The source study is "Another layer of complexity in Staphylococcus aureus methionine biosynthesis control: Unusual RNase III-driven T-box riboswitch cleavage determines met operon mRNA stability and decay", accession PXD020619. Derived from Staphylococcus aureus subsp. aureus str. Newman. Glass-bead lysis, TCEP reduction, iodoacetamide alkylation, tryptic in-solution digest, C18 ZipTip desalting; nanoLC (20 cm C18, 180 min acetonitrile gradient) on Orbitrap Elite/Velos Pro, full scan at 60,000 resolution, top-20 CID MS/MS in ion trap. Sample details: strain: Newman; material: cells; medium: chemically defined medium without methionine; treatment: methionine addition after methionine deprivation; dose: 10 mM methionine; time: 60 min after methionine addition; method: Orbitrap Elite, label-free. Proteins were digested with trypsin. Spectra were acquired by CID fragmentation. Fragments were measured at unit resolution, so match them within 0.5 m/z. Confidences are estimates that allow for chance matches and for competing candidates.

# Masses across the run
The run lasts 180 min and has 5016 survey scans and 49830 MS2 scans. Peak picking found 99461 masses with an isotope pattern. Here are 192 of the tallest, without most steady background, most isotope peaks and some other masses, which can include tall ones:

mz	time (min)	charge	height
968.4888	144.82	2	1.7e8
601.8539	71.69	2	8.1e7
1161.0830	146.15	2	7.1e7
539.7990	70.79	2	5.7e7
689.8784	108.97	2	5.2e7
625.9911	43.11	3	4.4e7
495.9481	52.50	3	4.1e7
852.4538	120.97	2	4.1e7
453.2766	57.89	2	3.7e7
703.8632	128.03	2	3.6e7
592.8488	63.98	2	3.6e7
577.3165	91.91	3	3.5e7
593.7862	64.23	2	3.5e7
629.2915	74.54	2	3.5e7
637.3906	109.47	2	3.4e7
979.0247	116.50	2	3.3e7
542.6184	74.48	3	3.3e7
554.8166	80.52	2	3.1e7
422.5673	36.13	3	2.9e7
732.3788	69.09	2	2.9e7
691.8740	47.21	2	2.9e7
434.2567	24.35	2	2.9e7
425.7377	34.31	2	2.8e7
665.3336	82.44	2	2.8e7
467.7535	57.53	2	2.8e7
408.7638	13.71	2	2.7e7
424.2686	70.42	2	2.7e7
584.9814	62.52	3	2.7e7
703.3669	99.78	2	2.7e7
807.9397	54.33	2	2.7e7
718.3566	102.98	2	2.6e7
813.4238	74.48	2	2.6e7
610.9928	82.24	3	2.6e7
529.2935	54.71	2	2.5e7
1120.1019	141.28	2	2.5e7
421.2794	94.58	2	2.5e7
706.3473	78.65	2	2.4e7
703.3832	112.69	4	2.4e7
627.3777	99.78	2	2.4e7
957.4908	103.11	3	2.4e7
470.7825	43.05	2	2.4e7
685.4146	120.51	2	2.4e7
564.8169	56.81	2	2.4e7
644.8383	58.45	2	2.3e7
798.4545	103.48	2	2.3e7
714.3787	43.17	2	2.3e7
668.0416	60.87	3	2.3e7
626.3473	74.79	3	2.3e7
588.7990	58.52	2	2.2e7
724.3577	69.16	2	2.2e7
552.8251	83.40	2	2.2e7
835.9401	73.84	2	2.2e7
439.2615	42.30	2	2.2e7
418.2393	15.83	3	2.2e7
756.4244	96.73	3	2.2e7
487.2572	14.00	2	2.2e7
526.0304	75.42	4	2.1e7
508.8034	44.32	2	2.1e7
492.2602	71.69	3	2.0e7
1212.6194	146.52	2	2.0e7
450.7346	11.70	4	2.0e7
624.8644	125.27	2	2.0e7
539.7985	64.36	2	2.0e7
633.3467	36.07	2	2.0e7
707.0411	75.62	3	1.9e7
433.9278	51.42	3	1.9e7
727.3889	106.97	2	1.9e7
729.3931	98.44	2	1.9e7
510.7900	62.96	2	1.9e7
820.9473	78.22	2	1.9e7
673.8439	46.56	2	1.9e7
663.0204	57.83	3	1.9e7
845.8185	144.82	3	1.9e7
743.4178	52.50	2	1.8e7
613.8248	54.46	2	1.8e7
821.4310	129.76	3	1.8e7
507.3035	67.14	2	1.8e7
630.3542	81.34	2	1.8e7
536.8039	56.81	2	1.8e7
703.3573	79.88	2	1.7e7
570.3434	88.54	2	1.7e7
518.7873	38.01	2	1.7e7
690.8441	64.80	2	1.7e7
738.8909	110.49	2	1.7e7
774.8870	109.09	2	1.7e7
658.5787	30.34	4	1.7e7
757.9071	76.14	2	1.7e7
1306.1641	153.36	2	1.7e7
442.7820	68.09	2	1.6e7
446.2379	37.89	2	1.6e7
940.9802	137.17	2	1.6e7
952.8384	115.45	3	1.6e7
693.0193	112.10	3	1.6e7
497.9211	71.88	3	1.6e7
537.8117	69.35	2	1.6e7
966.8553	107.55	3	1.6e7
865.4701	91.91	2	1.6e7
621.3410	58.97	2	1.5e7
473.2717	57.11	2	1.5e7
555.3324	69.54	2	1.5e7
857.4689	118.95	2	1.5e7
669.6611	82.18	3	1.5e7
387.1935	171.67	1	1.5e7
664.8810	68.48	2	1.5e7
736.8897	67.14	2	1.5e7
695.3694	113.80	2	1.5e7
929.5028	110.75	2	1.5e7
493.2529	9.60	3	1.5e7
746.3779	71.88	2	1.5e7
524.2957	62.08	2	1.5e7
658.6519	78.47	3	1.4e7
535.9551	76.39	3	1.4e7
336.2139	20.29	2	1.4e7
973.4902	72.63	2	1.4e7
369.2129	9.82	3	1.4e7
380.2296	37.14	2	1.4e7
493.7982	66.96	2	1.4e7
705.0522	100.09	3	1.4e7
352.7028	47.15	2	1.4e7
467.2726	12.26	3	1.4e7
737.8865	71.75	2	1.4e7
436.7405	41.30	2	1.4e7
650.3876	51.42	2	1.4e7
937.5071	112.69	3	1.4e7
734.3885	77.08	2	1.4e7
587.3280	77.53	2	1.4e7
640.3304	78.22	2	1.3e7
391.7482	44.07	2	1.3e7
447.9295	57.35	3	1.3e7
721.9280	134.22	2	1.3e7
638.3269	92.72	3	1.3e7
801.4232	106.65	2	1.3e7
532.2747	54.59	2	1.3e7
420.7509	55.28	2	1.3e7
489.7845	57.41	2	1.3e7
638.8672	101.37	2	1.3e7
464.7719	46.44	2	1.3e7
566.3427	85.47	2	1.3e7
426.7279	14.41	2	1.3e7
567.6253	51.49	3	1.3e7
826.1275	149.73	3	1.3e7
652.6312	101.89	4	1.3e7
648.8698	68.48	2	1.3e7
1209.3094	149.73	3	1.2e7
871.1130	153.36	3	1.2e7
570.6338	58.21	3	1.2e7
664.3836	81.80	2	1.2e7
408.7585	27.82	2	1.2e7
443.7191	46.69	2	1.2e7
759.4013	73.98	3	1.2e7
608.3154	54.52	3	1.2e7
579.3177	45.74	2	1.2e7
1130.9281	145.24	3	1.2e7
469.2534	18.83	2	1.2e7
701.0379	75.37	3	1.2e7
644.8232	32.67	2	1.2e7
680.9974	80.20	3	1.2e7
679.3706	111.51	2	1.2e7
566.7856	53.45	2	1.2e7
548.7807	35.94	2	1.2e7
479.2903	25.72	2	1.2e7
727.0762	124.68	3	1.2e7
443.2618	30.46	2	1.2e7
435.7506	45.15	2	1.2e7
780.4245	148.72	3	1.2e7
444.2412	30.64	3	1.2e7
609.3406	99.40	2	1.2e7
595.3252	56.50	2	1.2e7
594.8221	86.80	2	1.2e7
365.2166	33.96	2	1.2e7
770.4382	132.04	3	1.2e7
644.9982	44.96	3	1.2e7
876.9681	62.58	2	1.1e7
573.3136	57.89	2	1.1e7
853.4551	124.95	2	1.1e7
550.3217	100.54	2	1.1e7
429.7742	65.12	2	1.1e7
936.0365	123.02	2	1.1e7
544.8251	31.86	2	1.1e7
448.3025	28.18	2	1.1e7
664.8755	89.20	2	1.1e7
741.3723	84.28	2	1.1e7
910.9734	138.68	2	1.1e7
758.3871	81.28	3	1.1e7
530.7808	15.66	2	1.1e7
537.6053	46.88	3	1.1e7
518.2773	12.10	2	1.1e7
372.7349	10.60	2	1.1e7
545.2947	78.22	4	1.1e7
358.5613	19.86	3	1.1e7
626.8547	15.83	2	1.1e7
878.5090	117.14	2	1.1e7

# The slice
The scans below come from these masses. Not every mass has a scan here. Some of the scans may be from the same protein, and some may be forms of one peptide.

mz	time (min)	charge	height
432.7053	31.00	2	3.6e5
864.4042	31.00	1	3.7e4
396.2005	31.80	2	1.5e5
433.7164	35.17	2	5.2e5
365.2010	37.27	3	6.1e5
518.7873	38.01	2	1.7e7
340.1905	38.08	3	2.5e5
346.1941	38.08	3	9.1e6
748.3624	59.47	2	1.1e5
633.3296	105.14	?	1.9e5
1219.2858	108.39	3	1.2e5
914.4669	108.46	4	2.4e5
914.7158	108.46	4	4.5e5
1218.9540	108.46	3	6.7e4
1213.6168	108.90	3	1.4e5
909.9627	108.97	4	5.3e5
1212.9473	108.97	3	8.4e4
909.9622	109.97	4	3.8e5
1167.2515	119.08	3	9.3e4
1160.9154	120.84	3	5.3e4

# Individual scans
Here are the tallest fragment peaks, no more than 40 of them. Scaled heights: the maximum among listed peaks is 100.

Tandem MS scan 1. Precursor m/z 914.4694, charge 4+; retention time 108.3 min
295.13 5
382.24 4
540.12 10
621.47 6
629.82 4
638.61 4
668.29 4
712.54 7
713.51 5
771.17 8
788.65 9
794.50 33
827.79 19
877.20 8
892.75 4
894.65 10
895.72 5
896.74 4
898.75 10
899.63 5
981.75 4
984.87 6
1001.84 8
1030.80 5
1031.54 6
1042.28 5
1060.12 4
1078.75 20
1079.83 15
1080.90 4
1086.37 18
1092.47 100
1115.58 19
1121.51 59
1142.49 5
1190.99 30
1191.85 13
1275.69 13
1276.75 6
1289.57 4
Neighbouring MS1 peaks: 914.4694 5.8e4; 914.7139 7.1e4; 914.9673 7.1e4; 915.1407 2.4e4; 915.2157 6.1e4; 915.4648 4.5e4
Peptide matches:
- M(+15.99)FSPSPAHFGAEPNSNTNVIDLAYPGVLPVVNKR 0.90
Fragment annotation: b2 295.13; b3 382.24; y10²⁺ 540.12; y11²⁺ 621.47; b12²⁺ 638.61; y6 712.54; y14²⁺ 771.17; y22³⁺ 794.50; y15²⁺ 827.79; y16²⁺ 877.20; b17²⁺ 894.65; y9 981.75; y18²⁺ 984.87; b19²⁺ 1001.84; y29³⁺ 1030.80; y10 1078.75; y10+i 1079.83; b21²⁺ 1115.58; y21²⁺ 1142.49; y22²⁺ 1190.99; b12 1275.69; b12+i 1276.75

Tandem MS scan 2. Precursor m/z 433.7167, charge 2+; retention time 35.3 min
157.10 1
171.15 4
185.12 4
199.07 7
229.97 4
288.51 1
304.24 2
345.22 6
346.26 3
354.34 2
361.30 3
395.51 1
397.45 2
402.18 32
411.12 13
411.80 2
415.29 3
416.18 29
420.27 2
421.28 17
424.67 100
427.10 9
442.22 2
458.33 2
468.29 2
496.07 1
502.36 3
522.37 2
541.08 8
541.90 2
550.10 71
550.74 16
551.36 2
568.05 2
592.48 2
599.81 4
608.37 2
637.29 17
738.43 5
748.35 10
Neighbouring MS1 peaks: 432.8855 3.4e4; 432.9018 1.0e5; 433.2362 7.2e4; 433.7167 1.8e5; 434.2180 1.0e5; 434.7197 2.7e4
Peptide matches: unknown

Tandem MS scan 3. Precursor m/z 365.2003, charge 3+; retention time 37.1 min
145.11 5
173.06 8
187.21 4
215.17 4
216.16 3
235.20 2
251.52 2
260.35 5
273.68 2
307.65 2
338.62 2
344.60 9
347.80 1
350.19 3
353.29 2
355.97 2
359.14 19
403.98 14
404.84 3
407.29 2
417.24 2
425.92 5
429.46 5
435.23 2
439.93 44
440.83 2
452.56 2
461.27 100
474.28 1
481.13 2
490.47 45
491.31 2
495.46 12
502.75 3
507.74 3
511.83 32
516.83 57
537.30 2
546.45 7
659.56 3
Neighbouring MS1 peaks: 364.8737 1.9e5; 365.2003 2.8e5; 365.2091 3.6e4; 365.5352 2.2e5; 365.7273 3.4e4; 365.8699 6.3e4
Peptide matches:
- ATDFIDK(+57.02)VK 0.60
- ATDFID(+57.02)KVK 0.10
Too few site-determining ions to place the modification firmly.
Fragment annotation for the first candidate: b2 173.06; a3 260.35; precursor-H2O³⁺ 359.14; y6²⁺ 403.98; b4 435.23; y7²⁺ 461.27; y8²⁺ 511.83; y4 546.45; y5 659.56

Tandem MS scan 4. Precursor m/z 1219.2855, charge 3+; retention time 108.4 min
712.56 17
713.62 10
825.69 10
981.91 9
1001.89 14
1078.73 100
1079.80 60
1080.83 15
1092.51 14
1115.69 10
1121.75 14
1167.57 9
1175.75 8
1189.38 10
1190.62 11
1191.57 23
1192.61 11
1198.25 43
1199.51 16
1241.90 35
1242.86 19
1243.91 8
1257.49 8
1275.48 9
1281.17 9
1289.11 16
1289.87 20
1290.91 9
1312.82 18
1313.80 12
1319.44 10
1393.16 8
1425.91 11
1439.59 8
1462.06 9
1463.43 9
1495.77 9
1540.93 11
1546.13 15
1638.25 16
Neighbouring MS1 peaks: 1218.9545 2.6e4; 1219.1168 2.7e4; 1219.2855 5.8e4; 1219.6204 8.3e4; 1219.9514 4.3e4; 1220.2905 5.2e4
Peptide matches:
- M(+15.99)FSPSPAHFGAEPNSNTNVIDLAYPGVLPVVNKR picked at isotope +1 0.45
- M(+15.99)FSPSPAHFGAEPNSN(+0.98)TNVIDLAYPGVLPVVNKR 0.15
- M(+15.99)FSPSPAHFGAEPN(+0.98)SNTNVIDLAYPGVLPVVNKR 0.15
- M(+15.99)FSPSPAHFGAEPNSNTN(+0.98)VIDLAYPGVLPVVNKR 0.10
Either deamidation, or the instrument picked a heavier isotope.
Fragment annotation for the first candidate: y6 712.56; y6+i 713.62; y7 825.69; b19²⁺ 1001.89; y10 1078.73; y10+i 1079.80; b21²⁺ 1115.69; y22²⁺ 1190.62; y11 1241.90; y11+i 1242.86; b12 1275.48; b24²⁺ 1289.11; y12 1312.82; y12+i 1313.80; y25²⁺ 1319.44; y26²⁺ 1393.16; y13 1425.91; b28-H2O²⁺ 1463.43; y14 1540.93

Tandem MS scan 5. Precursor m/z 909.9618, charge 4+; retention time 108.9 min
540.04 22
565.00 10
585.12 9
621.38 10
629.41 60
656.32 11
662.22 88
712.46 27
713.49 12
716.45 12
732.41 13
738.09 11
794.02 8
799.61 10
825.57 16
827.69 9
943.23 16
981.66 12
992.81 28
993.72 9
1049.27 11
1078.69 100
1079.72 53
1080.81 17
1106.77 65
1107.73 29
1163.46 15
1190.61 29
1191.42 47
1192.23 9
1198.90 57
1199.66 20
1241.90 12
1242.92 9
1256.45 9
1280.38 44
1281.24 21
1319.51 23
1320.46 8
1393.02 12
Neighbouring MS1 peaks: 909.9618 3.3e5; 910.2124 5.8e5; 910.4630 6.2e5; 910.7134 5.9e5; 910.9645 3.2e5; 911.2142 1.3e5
Peptide matches:
- M(+15.99)FS(-18.01)PSPAHFGAEPNSNTNVIDLAYPGVLPVVNKR 0.15
- M(+15.99)FSPS(-18.01)PAHFGAEPNSNTNVIDLAYPGVLPVVNKR 0.15
- M(+15.99)FSPSPAHFGAE(-18.01)PNSNTNVIDLAYPGVLPVVNKR 0.05
Too few site-determining ions to place the modification firmly.
Fragment annotation for the first candidate: y10²⁺ 540.04; b11²⁺ 565.00; y11²⁺ 621.38; b12²⁺ 629.41; y6 712.46; y6+i 713.49; b7 716.45; y7 825.57; y15²⁺ 827.69; b18²⁺ 943.23; y9 981.66; b20²⁺ 1049.27; y10 1078.69; y10+i 1079.72; b21²⁺ 1106.77; b22²⁺ 1163.46; y22²⁺ 1190.61; b23²⁺ 1198.90; y11 1241.90; y11+i 1242.92; b24²⁺ 1280.38; y26²⁺ 1393.02

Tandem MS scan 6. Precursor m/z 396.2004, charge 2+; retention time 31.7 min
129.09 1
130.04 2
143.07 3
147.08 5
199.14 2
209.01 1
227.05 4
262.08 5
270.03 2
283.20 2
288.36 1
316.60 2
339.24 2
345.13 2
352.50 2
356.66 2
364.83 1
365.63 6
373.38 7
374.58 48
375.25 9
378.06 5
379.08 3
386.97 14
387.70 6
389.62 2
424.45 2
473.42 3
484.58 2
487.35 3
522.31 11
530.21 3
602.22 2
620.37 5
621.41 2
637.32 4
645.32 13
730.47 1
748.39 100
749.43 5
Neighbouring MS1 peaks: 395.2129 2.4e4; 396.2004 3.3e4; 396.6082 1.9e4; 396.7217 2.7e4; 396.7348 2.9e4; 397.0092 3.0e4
Peptide matches:
- AT(-18.01)DFIDK 0.85
Fragment annotation: y1 147.08; y2 262.08; y3 375.25; precursor-H2O²⁺ 386.97; y4 522.31; b5 530.21; y5-NH3 620.37; y5-NH3+i 621.41; y5 637.32; b6 645.32

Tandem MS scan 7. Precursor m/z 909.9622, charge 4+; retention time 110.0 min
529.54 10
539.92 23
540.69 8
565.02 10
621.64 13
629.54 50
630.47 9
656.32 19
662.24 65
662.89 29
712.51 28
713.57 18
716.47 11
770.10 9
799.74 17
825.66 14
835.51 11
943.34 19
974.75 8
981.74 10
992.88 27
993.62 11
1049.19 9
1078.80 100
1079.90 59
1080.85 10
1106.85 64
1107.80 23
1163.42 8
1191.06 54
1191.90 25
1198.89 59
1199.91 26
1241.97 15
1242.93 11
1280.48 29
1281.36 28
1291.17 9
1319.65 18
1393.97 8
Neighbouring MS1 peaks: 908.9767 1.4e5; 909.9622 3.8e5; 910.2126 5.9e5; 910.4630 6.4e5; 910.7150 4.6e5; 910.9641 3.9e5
Peptide matches:
- M(+15.99)FS(-18.01)PSPAHFGAEPNSNTNVIDLAYPGVLPVVNKR 0.10
- M(+15.99)FSPS(-18.01)PAHFGAEPNSNTNVIDLAYPGVLPVVNKR 0.10
- M(+15.99)FSPSPAHFGAE(-18.01)PNSNTNVIDLAYPGVLPVVNKR 0.10
Too few site-determining ions to place the modification firmly.
Fragment annotation for the first candidate: b10²⁺ 529.54; y10²⁺ 539.92; b11²⁺ 565.02; y11²⁺ 621.64; b12²⁺ 629.54; y6 712.51; b7 716.47; y7 825.66; b16²⁺ or b8-H2O 835.51; b18²⁺ 943.34; y27³⁺ 974.75; y9 981.74; b19²⁺ 992.88; b20²⁺ 1049.19; y10 1078.80; y10+i 1079.90; b21²⁺ 1106.85; b22²⁺ 1163.42; y22²⁺ 1191.06; b23²⁺ 1198.89; y11 1241.97; y11+i 1242.93; b24²⁺ 1280.48; y24²⁺ 1291.17; y25²⁺ or b25-H2O²⁺ 1319.65

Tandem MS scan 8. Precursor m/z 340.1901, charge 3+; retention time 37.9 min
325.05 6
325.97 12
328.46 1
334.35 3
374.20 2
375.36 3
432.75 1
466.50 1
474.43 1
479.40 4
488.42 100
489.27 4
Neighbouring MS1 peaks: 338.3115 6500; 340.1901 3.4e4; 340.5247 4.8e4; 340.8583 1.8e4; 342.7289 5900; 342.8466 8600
Peptide matches:
- AT(-18.01)DFIDKVK 0.35
- ATD(-18.01)FIDKVK 0.05
Too few site-determining ions to place the modification firmly.
Fragment annotation for the first candidate: precursor-H2O³⁺ 334.35; y6²⁺ 375.36

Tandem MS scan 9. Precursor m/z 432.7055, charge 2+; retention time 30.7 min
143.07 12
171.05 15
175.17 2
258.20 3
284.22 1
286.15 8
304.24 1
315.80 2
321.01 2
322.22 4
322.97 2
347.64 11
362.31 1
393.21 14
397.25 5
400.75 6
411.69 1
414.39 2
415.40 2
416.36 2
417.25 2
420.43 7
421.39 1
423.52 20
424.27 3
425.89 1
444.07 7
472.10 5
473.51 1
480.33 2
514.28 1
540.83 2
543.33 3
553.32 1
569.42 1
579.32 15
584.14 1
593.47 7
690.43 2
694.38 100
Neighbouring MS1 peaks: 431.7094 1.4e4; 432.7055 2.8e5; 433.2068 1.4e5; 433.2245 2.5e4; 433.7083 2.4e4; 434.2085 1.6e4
Peptide matches:
- AVDWAM(+15.99)R 0.99
Fragment annotation: a2 143.07; b2 171.05; y1 175.17; a3 258.20; b3 286.15; y2 322.22; y5²⁺ 347.64; y3 393.21; y6²⁺ 397.25; precursor-H2O²⁺ 423.52; b5 543.33; y4 579.32; b6 690.43; y5 694.38

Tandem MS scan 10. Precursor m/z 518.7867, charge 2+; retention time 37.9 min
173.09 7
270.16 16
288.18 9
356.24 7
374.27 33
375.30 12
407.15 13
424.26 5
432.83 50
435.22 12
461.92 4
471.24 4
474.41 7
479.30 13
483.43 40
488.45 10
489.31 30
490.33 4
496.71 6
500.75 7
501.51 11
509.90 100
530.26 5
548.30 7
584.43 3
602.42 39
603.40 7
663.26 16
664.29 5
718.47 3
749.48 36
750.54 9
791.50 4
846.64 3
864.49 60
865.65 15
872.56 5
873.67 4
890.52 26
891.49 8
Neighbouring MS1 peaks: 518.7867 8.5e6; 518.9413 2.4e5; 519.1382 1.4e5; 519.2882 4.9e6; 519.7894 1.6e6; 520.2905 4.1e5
Peptide matches:
- ATDFIDKVK 0.99
Fragment annotation: b2 173.09; b3-H2O 270.16; b3 288.18; y3-H2O 356.24; y3 374.27; a4 407.15; y7²⁺ 432.83; b4 435.22; y4-H2O 471.24; y8²⁺ 483.43; y4 489.31; y4+i 490.33; precursor-H2O²⁺ 509.90; b5-H2O 530.26; b5 548.30; y5-H2O 584.43; y5 602.42; y5+i 603.40; b6 663.26; b6+i 664.29; y6 749.48; y6+i 750.54; b7 791.50; y7 864.49; y7+i 865.65; b8-H2O 872.56; b8-H2O+i 873.67; b8 890.52; b8+i 891.49

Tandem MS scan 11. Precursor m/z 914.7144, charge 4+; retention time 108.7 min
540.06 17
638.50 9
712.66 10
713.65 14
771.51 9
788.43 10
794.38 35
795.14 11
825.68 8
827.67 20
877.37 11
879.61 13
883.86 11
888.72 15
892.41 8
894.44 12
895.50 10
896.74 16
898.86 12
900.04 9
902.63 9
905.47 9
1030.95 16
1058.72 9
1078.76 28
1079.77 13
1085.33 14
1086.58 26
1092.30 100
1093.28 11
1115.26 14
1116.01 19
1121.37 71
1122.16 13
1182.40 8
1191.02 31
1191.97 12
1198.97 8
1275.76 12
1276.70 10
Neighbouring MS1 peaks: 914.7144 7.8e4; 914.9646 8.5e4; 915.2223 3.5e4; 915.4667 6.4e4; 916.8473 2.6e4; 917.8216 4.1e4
Peptide matches:
- M(+15.99)FSPSPAHFGAEPN(+0.98)SNTNVIDLAYPGVLPVVNKR 0.30
- M(+15.99)FSPSPAHFGAEPNSN(+0.98)TNVIDLAYPGVLPVVNKR 0.15
- M(+15.99)FSPSPAHFGAEPNSNTNVIDLAYPGVLPVVNKR picked at isotope +1 0.15
- M(+15.99)FSPSPAHFGAEPNSNTN(+0.98)VIDLAYPGVLPVVNKR 0.15
Fragment annotation for the first candidate: y10²⁺ 540.06; b12²⁺ 638.50; y13²⁺ 713.65; y22³⁺ 794.38; y7 825.68; y15²⁺ 827.67; b20²⁺ 1058.72; y10 1078.76; y10+i 1079.77; y20²⁺ 1085.33; y31³⁺ 1092.30; b21²⁺ 1116.01; y32³⁺ 1121.37; y22²⁺ 1191.02

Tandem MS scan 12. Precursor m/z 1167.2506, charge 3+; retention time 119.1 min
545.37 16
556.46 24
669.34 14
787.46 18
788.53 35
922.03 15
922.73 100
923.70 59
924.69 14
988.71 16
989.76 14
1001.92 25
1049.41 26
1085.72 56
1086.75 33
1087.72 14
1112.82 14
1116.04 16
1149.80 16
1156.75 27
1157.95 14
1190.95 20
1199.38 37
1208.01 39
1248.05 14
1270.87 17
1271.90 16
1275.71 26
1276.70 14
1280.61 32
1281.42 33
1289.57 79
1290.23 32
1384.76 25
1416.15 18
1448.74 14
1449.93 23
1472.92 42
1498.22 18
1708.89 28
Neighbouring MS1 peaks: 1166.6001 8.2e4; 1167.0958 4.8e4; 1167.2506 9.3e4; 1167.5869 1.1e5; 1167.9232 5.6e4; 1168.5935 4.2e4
Peptide matches:
- M(+15.99)FSPSPAHFGAEPNSN(+0.98)TNVIDLAYPGVLPVVNK 0.35
- M(+15.99)FSPSPAHFGAEPNSNTN(+0.98)VIDLAYPGVLPVVNK 0.25
- M(+15.99)FSPSPAHFGAEPN(+0.98)SNTNVIDLAYPGVLPVVNK 0.15
Too few site-determining ions to place the modification firmly.
Fragment annotation for the first candidate: y5 556.46; y6 669.34; b15²⁺ 787.46; y9 922.73; y9+i 923.70; b19²⁺ 1001.92; y10 1085.72; y10+i 1086.75; b21²⁺ 1116.04; y11 1156.75; b23-H2O²⁺ 1199.38; b23²⁺ 1208.01; b12 1275.71; b12+i 1276.70; b24-H2O²⁺ 1280.61; b24²⁺ 1289.57; y13 1384.76; b27²⁺ 1416.15; b28²⁺ 1472.92

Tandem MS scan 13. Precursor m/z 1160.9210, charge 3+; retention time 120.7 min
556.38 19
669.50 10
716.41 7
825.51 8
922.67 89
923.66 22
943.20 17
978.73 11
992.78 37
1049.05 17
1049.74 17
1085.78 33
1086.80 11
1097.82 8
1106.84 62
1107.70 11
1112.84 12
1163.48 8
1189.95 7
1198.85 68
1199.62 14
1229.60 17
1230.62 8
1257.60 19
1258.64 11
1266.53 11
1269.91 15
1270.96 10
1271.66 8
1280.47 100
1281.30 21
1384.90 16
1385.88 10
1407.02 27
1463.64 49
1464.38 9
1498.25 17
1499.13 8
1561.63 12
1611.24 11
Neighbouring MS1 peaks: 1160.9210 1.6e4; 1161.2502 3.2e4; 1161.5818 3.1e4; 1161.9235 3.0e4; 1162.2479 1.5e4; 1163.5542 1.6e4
Peptide matches:
- M(+15.99)FS(-18.01)PSPAHFGAEPNSNTNVIDLAYPGVLPVVNK 0.10
- M(+15.99)FSPS(-18.01)PAHFGAEPNSNTNVIDLAYPGVLPVVNK 0.10
- M(+15.99)FSPSPAHFGAE(-18.01)PNSNTNVIDLAYPGVLPVVNK 0.10
Too few site-determining ions to place the modification firmly.
Fragment annotation for the first candidate: y5 556.38; y6 669.50; b7 716.41; a8 or y8 825.51; y9 922.67; y9+i 923.66; b18²⁺ 943.20; y28³⁺ 978.73; b19²⁺ 992.78; b20²⁺ 1049.05; y10 1085.78; y10+i 1086.80; b21-H2O²⁺ 1097.82; b21²⁺ 1106.84; y21²⁺ 1112.84; b22²⁺ 1163.48; b23²⁺ 1198.85; a12 1229.60; b12 1257.60; b12+i 1258.64; y12 1269.91; y12+i 1270.96; b24²⁺ 1280.47; y13 1384.90; y13+i 1385.88; b27²⁺ 1407.02; b28²⁺ 1463.64; b30²⁺ 1561.63; b31²⁺ 1611.24

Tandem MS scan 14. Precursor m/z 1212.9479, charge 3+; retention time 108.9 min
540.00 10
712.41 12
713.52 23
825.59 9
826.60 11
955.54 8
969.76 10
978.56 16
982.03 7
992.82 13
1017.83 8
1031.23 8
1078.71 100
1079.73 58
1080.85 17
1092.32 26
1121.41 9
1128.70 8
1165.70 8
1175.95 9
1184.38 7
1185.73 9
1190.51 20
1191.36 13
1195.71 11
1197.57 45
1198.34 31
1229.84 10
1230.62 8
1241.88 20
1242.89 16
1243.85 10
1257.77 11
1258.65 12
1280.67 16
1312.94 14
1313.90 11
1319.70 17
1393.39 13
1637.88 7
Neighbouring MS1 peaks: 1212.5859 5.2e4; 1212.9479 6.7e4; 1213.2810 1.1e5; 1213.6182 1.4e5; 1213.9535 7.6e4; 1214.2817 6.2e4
Peptide matches:
- M(+15.99)FS(-18.01)PSPAHFGAEPNSNTNVIDLAYPGVLPVVNKR 0.15
- M(+15.99)FSPS(-18.01)PAHFGAEPNSNTNVIDLAYPGVLPVVNKR 0.15
- M(+15.99)FSPSPAHFGAE(-18.01)PNSNTNVIDLAYPGVLPVVNKR 0.05
Too few site-determining ions to place the modification firmly.
Fragment annotation for the first candidate: y10²⁺ 540.00; y6 712.41; y13²⁺ 713.52; y7 825.59; y9 982.03; b19²⁺ 992.82; y10 1078.71; y10+i 1079.73; y31³⁺ 1092.32; b11 1128.70; y11 1241.88; y11+i 1242.89; b12 1257.77; y12 1312.94; y12+i 1313.90; y25²⁺ or b25-H2O²⁺ 1319.70

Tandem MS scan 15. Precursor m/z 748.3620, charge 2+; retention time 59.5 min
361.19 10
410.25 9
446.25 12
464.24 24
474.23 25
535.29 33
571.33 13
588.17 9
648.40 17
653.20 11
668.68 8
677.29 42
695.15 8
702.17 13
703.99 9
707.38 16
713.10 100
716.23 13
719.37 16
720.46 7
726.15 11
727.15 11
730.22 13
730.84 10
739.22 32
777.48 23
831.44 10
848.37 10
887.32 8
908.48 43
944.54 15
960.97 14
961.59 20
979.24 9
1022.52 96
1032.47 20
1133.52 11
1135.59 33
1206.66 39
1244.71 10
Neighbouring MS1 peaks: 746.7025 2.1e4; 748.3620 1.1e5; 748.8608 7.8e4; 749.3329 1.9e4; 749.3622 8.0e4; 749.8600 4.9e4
Peptide matches:
- AAM(+15.99)ALNMEIATESK 0.99
Fragment annotation: b4 361.19; a5 or y4-H2O 446.25; y4 464.24; b5 474.23; y5 535.29; b6-NH3 571.33; b6 588.17; y6 648.40; y12²⁺ 677.29; y13-H2O²⁺ 703.99; y13²⁺ 713.10; b7 719.37; b7+i 720.46; precursor-H2O²⁺ 739.22; y7 777.48; b8-NH3 831.44; b8 848.37; y8 908.48; b9-NH3 944.54; b9 961.59; y9 1022.52; b10 1032.47; b11 1133.52; y10 1135.59; y11 1206.66

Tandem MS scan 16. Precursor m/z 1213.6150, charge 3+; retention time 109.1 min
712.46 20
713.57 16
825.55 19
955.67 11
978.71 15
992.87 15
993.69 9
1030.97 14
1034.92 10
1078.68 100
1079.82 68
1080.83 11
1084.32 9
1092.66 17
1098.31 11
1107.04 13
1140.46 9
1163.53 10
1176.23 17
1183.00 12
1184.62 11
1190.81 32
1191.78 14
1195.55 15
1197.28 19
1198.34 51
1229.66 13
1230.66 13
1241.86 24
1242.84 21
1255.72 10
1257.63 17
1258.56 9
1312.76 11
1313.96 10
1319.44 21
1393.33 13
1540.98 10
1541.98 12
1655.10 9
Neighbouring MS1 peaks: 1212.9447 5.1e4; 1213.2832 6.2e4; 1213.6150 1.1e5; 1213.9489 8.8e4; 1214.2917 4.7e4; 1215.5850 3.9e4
Relative to scan 1, this peptide measures about 16.03 Da lighter. Shared peaks include that scan's y6, y10 and y22²⁺.
Peptide matches:
- MFSPSPAHFGAEPNSNTNVIDLAYPGVLPVVNKR 0.90
Fragment annotation: y6 712.46; y7 825.55; y10 1078.68; y10+i 1079.82; y22²⁺ 1190.81; y11 1241.86; y11+i 1242.84; y12 1312.76; y12+i 1313.96; y25²⁺ 1319.44; y14 1540.98

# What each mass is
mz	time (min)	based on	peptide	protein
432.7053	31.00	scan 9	AVDWAM(+15.99)R	gatB
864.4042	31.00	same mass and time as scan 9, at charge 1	AVDWAM(+15.99)R	gatB
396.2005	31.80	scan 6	AT(-18.01)DFIDK	SAV0840
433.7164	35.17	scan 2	unknown	-
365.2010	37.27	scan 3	ATDFIDK(+57.02)VK (uncertain)	SAV0840, if the peptide is right
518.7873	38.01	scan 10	ATDFIDKVK	SAV0840
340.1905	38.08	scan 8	AT(-18.01)DFIDKVK (only a guess)	SAV0840, if the peptide is right
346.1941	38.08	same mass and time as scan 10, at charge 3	ATDFIDKVK	SAV0840
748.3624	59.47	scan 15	AAM(+15.99)ALNMEIATESK	gatB
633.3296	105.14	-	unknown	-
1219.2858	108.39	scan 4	M(+15.99)FSPSPAHFGAEPNSNTNVIDLAYPGVLPVVNKR picked at isotope +1 (only a guess)	gatB, if the peptide is right
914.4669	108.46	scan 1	M(+15.99)FSPSPAHFGAEPNSNTNVIDLAYPGVLPVVNKR	gatB
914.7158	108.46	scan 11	M(+15.99)FSPSPAHFGAEPN(+0.98)SNTNVIDLAYPGVLPVVNKR (only a guess)	gatB, if the peptide is right
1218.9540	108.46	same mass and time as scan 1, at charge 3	M(+15.99)FSPSPAHFGAEPNSNTNVIDLAYPGVLPVVNKR	gatB
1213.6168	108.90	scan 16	MFSPSPAHFGAEPNSNTNVIDLAYPGVLPVVNKR	gatB
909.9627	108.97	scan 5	M(+15.99)FS(-18.01)PSPAHFGAEPNSNTNVIDLAYPGVLPVVNKR (only a guess)	gatB, if the peptide is right
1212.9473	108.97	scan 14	M(+15.99)FS(-18.01)PSPAHFGAEPNSNTNVIDLAYPGVLPVVNKR (only a guess)	gatB, if the peptide is right
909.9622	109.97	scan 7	M(+15.99)FS(-18.01)PSPAHFGAEPNSNTNVIDLAYPGVLPVVNKR (only a guess)	gatB, if the peptide is right
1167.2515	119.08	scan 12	M(+15.99)FSPSPAHFGAEPNSN(+0.98)TNVIDLAYPGVLPVVNK (only a guess)	gatB, if the peptide is right
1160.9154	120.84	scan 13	M(+15.99)FS(-18.01)PSPAHFGAEPNSNTNVIDLAYPGVLPVVNK (only a guess)	gatB, if the peptide is right

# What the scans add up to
- Scans 1, 9, 15 and 16: 3 peptides of Aspartyl/glutamyl-tRNA(Asn/Gln) amidotransferase subunit B (gatB, A6QIC7). These scans cover residues 21-75 of its 475 residues. Scans 4, 5, 7, 11, 12, 13 and 14 may belong here too.
- Scans 6 and 10: 2 peptides of UPF0337 protein SAV0840 (SAV0840, Q99VG5). These scans cover residues 51-59 of its 64 residues. Scans 3 and 8 may belong here too.